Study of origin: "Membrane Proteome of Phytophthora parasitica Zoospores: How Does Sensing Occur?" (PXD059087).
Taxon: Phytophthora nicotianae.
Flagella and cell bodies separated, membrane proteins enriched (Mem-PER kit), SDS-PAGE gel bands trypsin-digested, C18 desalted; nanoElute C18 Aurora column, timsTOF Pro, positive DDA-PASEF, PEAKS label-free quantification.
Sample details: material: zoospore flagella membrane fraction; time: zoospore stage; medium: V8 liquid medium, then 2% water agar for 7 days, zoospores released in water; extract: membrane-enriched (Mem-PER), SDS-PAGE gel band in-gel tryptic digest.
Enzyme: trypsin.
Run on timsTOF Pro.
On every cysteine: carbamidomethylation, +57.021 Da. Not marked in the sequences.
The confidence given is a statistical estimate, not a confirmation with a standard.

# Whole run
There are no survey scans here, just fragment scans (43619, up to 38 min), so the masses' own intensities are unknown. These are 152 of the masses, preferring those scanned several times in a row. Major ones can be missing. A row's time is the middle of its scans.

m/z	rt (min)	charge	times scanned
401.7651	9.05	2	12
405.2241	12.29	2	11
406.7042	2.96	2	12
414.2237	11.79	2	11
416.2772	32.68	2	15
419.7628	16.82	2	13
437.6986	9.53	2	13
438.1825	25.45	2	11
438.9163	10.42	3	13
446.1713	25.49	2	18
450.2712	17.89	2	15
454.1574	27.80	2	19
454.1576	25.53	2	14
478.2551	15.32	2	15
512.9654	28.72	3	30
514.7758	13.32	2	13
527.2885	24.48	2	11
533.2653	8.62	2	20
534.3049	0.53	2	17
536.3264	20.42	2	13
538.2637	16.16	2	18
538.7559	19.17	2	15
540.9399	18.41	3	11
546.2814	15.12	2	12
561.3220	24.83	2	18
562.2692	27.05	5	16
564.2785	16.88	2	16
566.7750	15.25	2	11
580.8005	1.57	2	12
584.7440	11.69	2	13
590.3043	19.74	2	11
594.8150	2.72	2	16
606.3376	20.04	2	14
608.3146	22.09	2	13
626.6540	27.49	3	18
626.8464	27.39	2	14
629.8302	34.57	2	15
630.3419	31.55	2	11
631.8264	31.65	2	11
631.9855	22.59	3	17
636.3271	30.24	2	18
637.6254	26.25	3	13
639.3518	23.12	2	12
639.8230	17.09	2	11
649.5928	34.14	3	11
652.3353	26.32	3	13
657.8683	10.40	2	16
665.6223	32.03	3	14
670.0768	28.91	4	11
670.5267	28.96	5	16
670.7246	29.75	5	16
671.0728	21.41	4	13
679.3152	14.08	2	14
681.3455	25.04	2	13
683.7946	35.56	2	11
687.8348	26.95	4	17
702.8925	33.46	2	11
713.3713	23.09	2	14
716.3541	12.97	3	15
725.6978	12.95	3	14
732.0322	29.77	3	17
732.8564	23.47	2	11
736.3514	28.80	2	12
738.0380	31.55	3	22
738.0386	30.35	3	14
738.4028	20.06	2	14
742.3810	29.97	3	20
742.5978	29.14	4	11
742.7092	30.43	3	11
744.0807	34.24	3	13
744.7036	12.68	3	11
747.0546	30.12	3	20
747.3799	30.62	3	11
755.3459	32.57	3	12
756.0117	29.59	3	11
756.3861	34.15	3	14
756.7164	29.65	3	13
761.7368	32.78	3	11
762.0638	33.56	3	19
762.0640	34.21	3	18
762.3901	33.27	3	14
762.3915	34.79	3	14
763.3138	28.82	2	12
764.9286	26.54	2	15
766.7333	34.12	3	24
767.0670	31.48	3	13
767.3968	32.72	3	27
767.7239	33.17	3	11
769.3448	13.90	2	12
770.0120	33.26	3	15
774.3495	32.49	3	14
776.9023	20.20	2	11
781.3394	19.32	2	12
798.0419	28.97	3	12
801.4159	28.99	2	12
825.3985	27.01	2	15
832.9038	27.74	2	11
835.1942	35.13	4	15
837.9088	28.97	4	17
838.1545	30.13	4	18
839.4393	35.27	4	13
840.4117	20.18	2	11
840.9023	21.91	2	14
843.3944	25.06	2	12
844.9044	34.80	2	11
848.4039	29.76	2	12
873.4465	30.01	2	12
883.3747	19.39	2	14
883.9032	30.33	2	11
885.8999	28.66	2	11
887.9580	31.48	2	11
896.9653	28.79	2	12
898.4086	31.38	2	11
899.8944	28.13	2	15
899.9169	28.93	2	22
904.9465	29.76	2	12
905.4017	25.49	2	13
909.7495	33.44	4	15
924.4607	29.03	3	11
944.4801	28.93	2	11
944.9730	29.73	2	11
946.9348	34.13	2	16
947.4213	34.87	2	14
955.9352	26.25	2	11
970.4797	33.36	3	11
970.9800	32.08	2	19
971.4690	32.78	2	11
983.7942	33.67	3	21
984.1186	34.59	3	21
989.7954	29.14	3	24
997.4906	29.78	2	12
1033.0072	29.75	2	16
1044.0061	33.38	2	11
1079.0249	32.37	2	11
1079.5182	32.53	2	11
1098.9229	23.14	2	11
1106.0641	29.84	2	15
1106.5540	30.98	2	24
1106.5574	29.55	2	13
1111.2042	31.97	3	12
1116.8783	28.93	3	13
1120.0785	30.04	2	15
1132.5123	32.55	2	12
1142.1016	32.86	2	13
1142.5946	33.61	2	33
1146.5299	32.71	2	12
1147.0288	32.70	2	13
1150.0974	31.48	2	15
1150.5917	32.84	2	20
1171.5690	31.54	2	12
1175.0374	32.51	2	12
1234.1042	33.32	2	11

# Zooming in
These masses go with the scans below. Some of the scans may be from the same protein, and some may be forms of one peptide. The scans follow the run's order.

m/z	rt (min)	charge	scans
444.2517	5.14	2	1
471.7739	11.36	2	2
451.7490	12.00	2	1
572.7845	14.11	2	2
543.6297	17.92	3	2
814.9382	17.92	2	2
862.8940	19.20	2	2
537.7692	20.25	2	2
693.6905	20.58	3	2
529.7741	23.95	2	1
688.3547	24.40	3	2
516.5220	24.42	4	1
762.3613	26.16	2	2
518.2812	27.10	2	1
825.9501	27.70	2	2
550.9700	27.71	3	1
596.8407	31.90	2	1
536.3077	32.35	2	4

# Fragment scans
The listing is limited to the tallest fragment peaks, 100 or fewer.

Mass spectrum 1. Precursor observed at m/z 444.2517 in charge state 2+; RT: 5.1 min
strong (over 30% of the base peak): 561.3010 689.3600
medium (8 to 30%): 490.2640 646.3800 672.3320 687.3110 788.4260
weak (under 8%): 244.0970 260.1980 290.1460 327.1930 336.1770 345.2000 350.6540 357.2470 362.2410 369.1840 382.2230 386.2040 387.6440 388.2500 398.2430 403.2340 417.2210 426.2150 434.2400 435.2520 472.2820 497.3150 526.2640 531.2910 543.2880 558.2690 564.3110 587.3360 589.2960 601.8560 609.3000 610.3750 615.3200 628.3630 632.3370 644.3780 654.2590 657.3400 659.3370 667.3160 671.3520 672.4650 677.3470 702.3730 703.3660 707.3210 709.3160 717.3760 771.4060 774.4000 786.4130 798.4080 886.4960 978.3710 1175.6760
Sequences that fit:
  VVQASLDR	99%
Peaks accounted for:
290.1460 y2
403.2340 y3
490.2640 y4
561.3010 y5
689.3600 y6
788.4260 y7
398.2430 b4
386.2040 y3-NH3
543.2880 y5-H2O
671.3520 y6-H2O
672.3320 y6-NH3
336.1770 y6-H2O++
771.4060 y7-NH3
435.2520 precursor-H2O++

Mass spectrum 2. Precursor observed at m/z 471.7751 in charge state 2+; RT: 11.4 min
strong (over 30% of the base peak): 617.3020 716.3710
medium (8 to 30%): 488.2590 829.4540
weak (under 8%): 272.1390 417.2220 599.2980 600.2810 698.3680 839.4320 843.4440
Sequences that fit:
  LLVEAQNR	99%
Peaks accounted for:
417.2220 y3
488.2590 y4
617.3020 y5
716.3710 y6
829.4540 y7
272.1390 y2-NH3
600.2810 y5-NH3

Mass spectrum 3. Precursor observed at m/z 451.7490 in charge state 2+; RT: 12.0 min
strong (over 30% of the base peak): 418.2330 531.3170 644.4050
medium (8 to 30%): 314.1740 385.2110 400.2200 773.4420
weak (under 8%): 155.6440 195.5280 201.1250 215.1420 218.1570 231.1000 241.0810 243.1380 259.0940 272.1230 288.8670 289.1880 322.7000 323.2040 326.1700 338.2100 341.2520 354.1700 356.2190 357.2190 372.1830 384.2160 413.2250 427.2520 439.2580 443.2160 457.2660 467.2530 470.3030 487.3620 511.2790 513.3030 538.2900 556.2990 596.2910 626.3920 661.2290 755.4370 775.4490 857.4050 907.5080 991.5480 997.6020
Sequences that fit:
  EEIIEAAK	98%
Peaks accounted for:
289.1880 y3
418.2330 y4
531.3170 y5
644.4050 y6
322.7000 y6++
773.4420 y7
259.0940 b2
372.1830 b3
201.1250 y2-NH3
400.2200 y4-H2O
513.3030 y5-H2O
626.3920 y6-H2O
755.4370 y7-H2O
241.0810 b2-H2O
354.1700 b3-H2O
467.2530 b4-H2O
596.2910 b5-H2O
231.1000 a2
314.1740 IEA internal
338.2100 EII-H2O internal
356.2190 EII internal
385.2110 IEAA internal

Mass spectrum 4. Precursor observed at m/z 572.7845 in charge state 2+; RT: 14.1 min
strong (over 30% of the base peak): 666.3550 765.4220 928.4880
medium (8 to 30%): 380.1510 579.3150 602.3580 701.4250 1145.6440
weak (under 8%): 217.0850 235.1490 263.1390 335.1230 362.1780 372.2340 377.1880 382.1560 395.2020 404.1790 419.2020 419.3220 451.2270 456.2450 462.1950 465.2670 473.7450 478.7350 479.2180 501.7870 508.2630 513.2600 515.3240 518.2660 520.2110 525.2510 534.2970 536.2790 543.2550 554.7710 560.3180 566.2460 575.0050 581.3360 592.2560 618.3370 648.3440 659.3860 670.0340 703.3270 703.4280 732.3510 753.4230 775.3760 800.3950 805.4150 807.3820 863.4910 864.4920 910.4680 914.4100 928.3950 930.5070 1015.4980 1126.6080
Sequences that fit:
  SEYVSAIM(ox)TK	99%
Peaks accounted for:
395.2020 y3
579.3150 y5
666.3550 y6
765.4220 y7
928.4880 y8
217.0850 b2
380.1510 b3
479.2180 b4
566.2460 b5
377.1880 y3-H2O
515.3240 y5-CH4SO
602.3580 y6-CH4SO
648.3440 y6-H2O
701.4250 y7-CH4SO
864.4920 y8-CH4SO
910.4680 y8-H2O
732.3510 b7-H2O
263.1390 YV internal
362.1780 IM(ox)T internal
419.2020 SAIM(ox) internal

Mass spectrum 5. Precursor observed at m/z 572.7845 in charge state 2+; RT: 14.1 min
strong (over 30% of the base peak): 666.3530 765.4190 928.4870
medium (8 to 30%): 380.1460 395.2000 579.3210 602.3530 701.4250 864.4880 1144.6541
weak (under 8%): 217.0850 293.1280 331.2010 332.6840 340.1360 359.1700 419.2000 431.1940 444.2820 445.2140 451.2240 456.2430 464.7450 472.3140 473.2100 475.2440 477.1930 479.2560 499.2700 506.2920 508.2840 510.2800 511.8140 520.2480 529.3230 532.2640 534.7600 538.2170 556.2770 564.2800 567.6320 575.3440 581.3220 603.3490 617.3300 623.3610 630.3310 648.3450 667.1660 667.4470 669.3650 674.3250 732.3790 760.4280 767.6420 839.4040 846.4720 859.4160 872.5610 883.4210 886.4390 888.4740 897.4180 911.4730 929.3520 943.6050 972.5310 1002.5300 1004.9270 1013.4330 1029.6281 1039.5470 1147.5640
The same precursor as scan 4 and at about the same time. Recurring here: that scan's b2, b3, y3, y5, y6, y7 and y8.
Sequences that fit:
  SEYVSAIM(ox)TK	99%
Peaks accounted for:
395.2000 y3
508.2840 y4
579.3210 y5
666.3530 y6
765.4190 y7
928.4870 y8
464.7450 y8++
217.0850 b2
380.1460 b3
897.4180 b8
331.2010 y3-CH4SO
444.2820 y4-CH4SO
602.3530 y6-CH4SO
648.3450 y6-H2O
701.4250 y7-CH4SO
864.4880 y8-CH4SO
911.4730 y8-NH3
564.2800 precursor-NH3++
419.2000 SAIM(ox) internal

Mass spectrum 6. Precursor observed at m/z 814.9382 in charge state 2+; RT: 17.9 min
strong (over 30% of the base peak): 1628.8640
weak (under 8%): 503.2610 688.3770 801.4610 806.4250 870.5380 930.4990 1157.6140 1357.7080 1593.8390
Sequences that fit:
  GTIAENIELGKPGSSR	90%
Peaks accounted for:
503.2610 y5
688.3770 y7
801.4610 y8
930.4990 y9
1157.6140 y11
1357.7080 y13
806.4250 precursor-NH3++
1628.8640 precursor

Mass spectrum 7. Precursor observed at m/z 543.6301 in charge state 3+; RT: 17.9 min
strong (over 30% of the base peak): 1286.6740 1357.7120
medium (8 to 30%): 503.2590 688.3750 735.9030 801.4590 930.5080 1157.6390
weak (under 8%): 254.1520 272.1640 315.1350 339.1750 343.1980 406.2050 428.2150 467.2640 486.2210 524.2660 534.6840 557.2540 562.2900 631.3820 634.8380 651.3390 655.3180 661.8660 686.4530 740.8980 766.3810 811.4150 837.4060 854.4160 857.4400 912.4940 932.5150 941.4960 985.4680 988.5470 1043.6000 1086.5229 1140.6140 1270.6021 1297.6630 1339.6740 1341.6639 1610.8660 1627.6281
Same neutral mass as scan 6, at another charge and at about the same time. Recurring here: that scan's y5, y7, y8, y9, y11 and y13.
Sequences that fit:
  GTIAENIELGKPGSSR	99%
Peaks accounted for:
406.2050 y4
503.2590 y5
688.3750 y7
801.4590 y8
930.5080 y9
1043.6000 y10
1157.6390 y11
1286.6740 y12
1357.7120 y13
735.9030 y14++
272.1640 b3
343.1980 b4
941.4960 b9
912.4940 y9-H2O
1140.6140 y11-NH3
634.8380 y12-H2O++
254.1520 b3-H2O
428.2150 IAEN internal
486.2210 ENIE internal

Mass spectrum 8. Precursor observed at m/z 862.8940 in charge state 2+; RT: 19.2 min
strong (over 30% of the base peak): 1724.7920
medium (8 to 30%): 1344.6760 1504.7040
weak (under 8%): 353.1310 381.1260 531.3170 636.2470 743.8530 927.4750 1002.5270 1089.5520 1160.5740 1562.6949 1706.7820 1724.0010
Sequences that fit:
  YGCPSASDEQVIEAAK	90%
Peaks accounted for:
531.3170 y5
1002.5270 y9
1089.5520 y10
1344.6760 y13
1504.7040 y14
381.1260 b3
636.2470 b6
743.8530 y14-H2O++
353.1310 a3
1724.7920 precursor

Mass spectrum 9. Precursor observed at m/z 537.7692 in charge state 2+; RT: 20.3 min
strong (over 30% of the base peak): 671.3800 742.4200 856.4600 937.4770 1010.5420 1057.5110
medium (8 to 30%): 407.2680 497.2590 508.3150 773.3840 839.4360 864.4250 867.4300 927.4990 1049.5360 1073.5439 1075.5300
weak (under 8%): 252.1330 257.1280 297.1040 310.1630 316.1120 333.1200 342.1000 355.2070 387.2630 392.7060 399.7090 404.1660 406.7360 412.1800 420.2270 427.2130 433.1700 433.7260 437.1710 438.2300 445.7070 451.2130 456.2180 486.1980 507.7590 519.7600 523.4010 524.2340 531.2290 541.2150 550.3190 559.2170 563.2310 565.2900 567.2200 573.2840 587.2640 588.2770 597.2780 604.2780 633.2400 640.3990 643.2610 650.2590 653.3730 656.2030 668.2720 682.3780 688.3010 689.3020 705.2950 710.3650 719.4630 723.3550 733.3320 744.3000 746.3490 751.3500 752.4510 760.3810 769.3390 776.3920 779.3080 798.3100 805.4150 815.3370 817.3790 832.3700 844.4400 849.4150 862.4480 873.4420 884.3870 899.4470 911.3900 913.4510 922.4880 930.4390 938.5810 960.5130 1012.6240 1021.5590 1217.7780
Sequences that fit:
  M(ox)ANAYTFIK	99%
Peaks accounted for:
407.2680 y3
508.3150 y4
671.3800 y5
742.4200 y6
856.4600 y7
927.4990 y8
333.1200 b3
404.1660 b4
567.2200 b5
668.2720 b6
815.3370 b7
653.3730 y5-H2O
839.4360 y7-NH3
604.2780 b6-CH4SO
650.2590 b6-H2O
798.3100 b7-NH3
864.4250 b8-CH4SO
911.3900 b8-NH3
257.1280 ANA internal

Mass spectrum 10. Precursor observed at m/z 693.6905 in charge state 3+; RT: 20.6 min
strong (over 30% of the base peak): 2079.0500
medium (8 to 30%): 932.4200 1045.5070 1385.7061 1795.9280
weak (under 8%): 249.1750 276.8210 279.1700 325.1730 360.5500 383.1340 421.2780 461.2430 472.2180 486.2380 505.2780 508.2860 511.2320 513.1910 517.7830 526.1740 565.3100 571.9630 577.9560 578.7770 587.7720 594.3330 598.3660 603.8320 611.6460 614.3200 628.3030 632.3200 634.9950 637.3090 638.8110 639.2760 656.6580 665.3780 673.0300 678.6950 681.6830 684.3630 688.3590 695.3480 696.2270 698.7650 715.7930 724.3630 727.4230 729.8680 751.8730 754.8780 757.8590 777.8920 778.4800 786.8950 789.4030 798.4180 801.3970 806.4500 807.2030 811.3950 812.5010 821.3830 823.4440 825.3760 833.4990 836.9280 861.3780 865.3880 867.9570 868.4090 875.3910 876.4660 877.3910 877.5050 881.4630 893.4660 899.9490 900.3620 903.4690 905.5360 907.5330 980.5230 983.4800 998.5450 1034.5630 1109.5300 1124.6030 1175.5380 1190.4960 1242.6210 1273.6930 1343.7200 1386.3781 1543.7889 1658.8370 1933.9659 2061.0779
Sequences that fit:
  IAVHSGGAIVEIGSHDELM(ox)K	99%
Peaks accounted for:
875.3910 y7
932.4200 y8
1045.5070 y9
587.7720 y10++
637.3090 y11++
1658.8370 y16
632.3200 y18+++
983.4800 y19++
508.2860 b5
565.3100 b6
806.4500 b9
905.5360 b10
1034.5630 b11
517.7830 b11++
1543.7889 b16
836.9280 b17++
893.4660 b18++
724.3630 y6-CH4SO
811.3950 y7-CH4SO
578.7770 y10-H2O++
628.3030 y11-H2O++
777.8920 y15-NH3++
821.3830 y16-NH3++
1273.6930 b14-H2O
2079.0500 precursor

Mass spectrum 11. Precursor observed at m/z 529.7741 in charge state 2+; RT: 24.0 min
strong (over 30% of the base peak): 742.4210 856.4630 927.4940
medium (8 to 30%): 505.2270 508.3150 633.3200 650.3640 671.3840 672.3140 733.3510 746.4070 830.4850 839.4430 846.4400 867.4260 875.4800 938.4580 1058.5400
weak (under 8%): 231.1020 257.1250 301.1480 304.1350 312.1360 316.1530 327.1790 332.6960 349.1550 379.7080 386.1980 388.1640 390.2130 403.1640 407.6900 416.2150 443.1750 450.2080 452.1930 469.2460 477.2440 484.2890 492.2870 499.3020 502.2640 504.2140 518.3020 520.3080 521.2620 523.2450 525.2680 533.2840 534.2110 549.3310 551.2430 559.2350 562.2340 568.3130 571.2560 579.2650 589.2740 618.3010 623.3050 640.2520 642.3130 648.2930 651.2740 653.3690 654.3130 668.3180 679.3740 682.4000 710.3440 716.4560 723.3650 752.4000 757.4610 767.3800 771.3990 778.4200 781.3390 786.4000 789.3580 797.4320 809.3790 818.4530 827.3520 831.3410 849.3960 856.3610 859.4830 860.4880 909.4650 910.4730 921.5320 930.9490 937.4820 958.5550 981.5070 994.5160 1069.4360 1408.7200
Compared with scan 9, the neutral mass is about 15.99 Da lighter. The peaks in common include scan 9's y4, y5, y6, y7 and y8.
Sequences that fit:
  MANAYTFIK	99%
Peaks accounted for:
508.3150 y4
671.3840 y5
742.4210 y6
856.4630 y7
927.4940 y8
388.1640 b4
653.3690 y5-H2O
839.4430 y7-NH3
909.4650 y8-H2O
910.4730 y8-NH3
534.2110 b5-NH3
781.3390 b7-H2O
521.2620 precursor-NH3++
1058.5400 precursor
257.1250 ANA internal
349.1550 NAY internal

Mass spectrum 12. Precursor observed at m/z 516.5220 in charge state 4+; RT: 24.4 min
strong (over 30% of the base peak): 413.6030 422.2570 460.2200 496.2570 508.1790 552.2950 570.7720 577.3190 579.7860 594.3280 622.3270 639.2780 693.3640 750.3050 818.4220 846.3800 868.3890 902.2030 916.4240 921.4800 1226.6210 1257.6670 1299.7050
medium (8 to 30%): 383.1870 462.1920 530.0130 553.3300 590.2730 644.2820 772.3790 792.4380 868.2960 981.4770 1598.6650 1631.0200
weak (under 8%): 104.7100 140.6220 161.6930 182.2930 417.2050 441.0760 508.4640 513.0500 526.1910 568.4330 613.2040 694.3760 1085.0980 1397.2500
Sequences that fit:
  IAVHSGGAIVEIGSHDELMK	90%
Peaks accounted for:
772.3790 y6
916.4240 y8
579.7860 y10++
622.3270 b7
693.3640 b8
570.7720 y10-H2O++

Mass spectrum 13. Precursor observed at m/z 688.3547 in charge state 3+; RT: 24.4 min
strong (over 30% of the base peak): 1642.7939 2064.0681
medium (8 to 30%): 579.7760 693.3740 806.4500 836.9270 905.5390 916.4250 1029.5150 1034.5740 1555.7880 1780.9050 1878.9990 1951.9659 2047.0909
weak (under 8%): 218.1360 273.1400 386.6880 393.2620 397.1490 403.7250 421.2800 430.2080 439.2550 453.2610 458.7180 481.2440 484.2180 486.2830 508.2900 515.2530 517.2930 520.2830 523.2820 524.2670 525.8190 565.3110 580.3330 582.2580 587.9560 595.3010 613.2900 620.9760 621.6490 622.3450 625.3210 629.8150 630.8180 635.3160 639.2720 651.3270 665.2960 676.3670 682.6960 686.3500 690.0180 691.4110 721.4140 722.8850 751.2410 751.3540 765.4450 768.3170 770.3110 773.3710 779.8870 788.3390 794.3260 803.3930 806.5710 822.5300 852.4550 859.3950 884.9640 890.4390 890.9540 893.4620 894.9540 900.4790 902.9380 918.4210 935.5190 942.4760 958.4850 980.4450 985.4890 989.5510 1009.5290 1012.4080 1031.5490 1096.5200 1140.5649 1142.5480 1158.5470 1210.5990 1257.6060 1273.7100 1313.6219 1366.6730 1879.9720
Same neutral mass as scan 12, in a different charge state and at about the same time. The peaks in common include scan 12's b8, y8 and y10++.
Sequences that fit:
  IAVHSGGAIVEIGSHDELMK	99%
Peaks accounted for:
520.2830 y4
635.3160 y5
386.6880 y6++
859.3950 y7
430.2080 y7++
916.4250 y8
458.7180 y8++
1029.5150 y9
515.2530 y9++
1158.5470 y10
579.7760 y10++
1257.6060 y11
1555.7880 y15
1642.7939 y16
890.4390 y17++
508.2900 b5
565.3110 b6
693.3740 b8
806.4500 b9
403.7250 b9++
453.2610 b10++
1034.5740 b11
836.9270 b17++
893.4620 b18++
1273.7100 b14-H2O
682.6960 precursor-NH3+++
397.1490 GSHD internal

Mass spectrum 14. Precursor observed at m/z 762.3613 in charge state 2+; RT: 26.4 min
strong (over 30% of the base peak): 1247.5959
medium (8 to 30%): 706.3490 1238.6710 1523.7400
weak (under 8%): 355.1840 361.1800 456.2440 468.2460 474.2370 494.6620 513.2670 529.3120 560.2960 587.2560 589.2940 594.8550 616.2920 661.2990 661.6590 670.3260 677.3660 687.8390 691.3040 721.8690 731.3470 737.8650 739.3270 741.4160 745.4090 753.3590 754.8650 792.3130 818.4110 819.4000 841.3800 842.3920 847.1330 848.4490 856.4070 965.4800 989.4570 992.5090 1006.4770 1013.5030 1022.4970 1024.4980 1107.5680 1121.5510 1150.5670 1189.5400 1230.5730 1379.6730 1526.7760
Sequences that fit:
  EFPQGFQTEVGER	99%
Peaks accounted for:
361.1800 y3
589.2940 y5
818.4110 y7
965.4800 y8
1022.4970 y9
1150.5670 y10
1247.5959 y11
474.2370 y8-H2O++
1230.5730 y11-NH3
753.3590 precursor-H2O++

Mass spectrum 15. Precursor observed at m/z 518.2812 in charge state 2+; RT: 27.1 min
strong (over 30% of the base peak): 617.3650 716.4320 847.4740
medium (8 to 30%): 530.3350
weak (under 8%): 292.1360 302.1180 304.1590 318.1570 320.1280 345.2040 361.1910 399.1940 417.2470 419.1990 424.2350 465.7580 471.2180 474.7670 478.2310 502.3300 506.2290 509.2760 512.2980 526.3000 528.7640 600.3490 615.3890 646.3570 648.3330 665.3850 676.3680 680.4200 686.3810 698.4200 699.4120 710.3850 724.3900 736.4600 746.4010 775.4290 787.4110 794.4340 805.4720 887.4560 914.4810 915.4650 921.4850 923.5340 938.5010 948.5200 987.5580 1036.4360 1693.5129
Sequences that fit:
  STMVSLLER	99%
Peaks accounted for:
304.1590 y2
417.2470 y3
530.3350 y4
617.3650 y5
716.4320 y6
847.4740 y7
424.2350 y7++
948.5200 y8
474.7670 y8++
320.1280 b3
419.1990 b4
506.2290 b5
698.4200 y6-H2O
699.4120 y6-NH3
465.7580 y8-H2O++
302.1180 b3-H2O
292.1360 a3
478.2310 a5
509.2760 precursor-H2O++

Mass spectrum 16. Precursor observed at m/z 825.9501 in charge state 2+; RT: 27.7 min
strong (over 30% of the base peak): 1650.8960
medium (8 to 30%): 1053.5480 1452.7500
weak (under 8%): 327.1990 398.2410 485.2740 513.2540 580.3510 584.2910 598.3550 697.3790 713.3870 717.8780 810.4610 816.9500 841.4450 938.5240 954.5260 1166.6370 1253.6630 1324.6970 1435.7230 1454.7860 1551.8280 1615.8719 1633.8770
Sequences that fit:
  VVQASLDQLLANSHR	99%
Peaks accounted for:
513.2540 y4
584.2910 y5
697.3790 y6
810.4610 y7
938.5240 y8
1053.5480 y9
1166.6370 y10
1253.6630 y11
1324.6970 y12
1452.7500 y13
1551.8280 y14
327.1990 b3
398.2410 b4
485.2740 b5
598.3550 b6
713.3870 b7
841.4450 b8
954.5260 b9
1435.7230 y13-NH3
717.8780 y13-H2O++
580.3510 b6-H2O
816.9500 precursor-H2O++
1650.8960 precursor

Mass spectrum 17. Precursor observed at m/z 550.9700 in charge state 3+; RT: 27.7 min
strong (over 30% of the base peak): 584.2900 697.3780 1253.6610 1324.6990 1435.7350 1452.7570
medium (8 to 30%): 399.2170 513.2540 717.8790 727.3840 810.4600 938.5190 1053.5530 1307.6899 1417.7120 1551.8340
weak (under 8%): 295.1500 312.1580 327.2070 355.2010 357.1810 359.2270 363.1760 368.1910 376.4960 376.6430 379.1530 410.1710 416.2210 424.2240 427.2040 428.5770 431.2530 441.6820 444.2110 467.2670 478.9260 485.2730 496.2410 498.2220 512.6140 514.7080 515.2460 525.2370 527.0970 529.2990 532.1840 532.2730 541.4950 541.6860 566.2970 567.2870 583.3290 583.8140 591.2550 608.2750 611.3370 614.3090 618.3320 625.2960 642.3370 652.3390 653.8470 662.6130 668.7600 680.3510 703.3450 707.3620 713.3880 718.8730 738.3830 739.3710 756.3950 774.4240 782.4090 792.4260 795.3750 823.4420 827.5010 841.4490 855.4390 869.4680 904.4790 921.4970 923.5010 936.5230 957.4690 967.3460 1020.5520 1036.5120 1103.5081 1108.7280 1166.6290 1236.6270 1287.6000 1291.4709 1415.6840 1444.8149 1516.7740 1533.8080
Same neutral mass as scan 16, in a different charge state and at about the same time. The peaks in common include scan 16's y7, y8, y9, y10, y11, y12, y13 and y14.
Sequences that fit:
  VVQASLDQLLANSHR	99%
Peaks accounted for:
399.2170 y3
513.2540 y4
584.2900 y5
697.3780 y6
810.4600 y7
938.5190 y8
1053.5530 y9
1166.6290 y10
583.8140 y10++
1253.6610 y11
1324.6990 y12
1452.7570 y13
1551.8340 y14
327.2070 b3
485.2730 b5
713.3880 b7
841.4490 b8
295.1500 y2-NH3
680.3510 y6-NH3
921.4970 y8-NH3
1036.5120 y9-NH3
1236.6270 y11-NH3
618.3320 y11-H2O++
1307.6899 y12-NH3
653.8470 y12-H2O++
1435.7350 y13-NH3
717.8790 y13-H2O++
1533.8080 y14-H2O
467.2670 b5-H2O
823.4420 b8-H2O
936.5230 b9-H2O
444.2110 SLDQ internal

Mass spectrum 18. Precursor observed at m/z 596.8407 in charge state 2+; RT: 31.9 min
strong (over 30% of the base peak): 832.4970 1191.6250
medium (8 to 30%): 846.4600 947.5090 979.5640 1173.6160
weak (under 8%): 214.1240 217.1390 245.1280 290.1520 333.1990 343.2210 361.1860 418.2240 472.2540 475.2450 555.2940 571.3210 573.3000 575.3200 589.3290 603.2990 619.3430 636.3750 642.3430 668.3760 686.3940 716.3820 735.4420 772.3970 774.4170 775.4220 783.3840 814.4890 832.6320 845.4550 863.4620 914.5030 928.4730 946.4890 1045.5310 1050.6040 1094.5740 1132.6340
Sequences that fit:
  AAAFPVFQTIK	99%
Peaks accounted for:
636.3750 y5
735.4420 y6
832.4970 y7
979.5640 y8
1050.6040 y9
361.1860 b4
619.3430 y5-NH3
814.4890 y7-H2O
245.1280 FP internal
290.1520 AAF internal
472.2540 PVFQ internal
686.3940 PVFQTI internal

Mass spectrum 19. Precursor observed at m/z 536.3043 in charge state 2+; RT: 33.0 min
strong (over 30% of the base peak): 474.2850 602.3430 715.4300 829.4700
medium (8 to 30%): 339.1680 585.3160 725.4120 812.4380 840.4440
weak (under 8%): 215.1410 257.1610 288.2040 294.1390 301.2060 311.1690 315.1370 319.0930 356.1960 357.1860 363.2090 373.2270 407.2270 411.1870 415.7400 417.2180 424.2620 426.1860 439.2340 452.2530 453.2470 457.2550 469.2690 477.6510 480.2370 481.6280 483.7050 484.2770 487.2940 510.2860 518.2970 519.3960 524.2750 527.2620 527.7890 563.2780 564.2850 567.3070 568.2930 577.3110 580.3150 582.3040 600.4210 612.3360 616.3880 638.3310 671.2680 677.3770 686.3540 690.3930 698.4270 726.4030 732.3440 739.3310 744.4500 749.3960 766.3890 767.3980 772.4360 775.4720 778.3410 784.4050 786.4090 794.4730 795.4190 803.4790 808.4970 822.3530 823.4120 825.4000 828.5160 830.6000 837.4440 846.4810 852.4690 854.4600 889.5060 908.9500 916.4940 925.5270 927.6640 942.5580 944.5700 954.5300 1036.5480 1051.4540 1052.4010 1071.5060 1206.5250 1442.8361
Sequences that fit:
  ELNLQWLR	99%
Peaks accounted for:
288.2040 y2
474.2850 y3
602.3430 y4
715.4300 y5
829.4700 y6
942.5580 y7
784.4050 b6
457.2550 y3-NH3
585.3160 y4-NH3
812.4380 y6-NH3
925.5270 y7-NH3
339.1680 b3-H2O
452.2530 b4-H2O
580.3150 b5-H2O
766.3890 b6-H2O
215.1410 a2
527.7890 precursor-NH3++
356.1960 NLQ internal

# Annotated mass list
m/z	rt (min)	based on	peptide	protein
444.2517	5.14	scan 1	VVQASLDR	ABC transporter B family member 11 (W2IT39)
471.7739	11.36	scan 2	LLVEAQNR	ABC transporter B family member 11 (W2IT39)
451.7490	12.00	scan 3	EEIIEAAK	ABC transporter B family member 11 (W2IT39)
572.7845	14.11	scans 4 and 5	SEYVSAIM(ox)TK	ABC transporter B family member 11 (W2IT39)
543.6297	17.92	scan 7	GTIAENIELGKPGSSR	ABC transporter B family member 11 (W2IT39)
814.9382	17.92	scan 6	GTIAENIELGKPGSSR	ABC transporter B family member 11 (W2IT39)
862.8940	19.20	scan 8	YGCPSASDEQVIEAAK	ABC transporter B family member 11 (W2IT39)
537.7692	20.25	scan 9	M(ox)ANAYTFIK	ABC transporter B family member 11 (W2IT39)
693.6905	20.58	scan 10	IAVHSGGAIVEIGSHDELM(ox)K	ABC transporter B family member 11 (W2IT39)
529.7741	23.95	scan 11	MANAYTFIK	ABC transporter B family member 11 (W2IT39)
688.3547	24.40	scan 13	IAVHSGGAIVEIGSHDELMK	ABC transporter B family member 11 (W2IT39)
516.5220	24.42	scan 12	IAVHSGGAIVEIGSHDELMK	ABC transporter B family member 11 (W2IT39)
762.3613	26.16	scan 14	EFPQGFQTEVGER	ABC transporter B family member 11 (W2IT39)
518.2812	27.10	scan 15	STMVSLLER	ABC transporter B family member 11 (W2IT39)
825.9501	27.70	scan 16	VVQASLDQLLANSHR	ABC transporter B family member 11 (W2IT39)
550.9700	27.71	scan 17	VVQASLDQLLANSHR	ABC transporter B family member 11 (W2IT39)
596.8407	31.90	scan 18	AAAFPVFQTIK	ABC transporter B family member 11 (W2IT39)
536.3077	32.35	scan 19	ELNLQWLR	ABC transporter B family member 11 (W2IT39)

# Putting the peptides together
- Scans 1, 2, 3, 4, 5, 6, 7, 8, 9, 10, 11, 12, 13, 14, 15, 16, 17, 18 and 19: 13 peptides of ABC transporter B family member 11 (L916_11492, W2IT39). These scans cover residues 143-152, 365-375, 439-447, 495-532, 573-587, 605-624, 632-639, 1114-1121, 1136-1159 and 1222-1229 of its 1290 residues.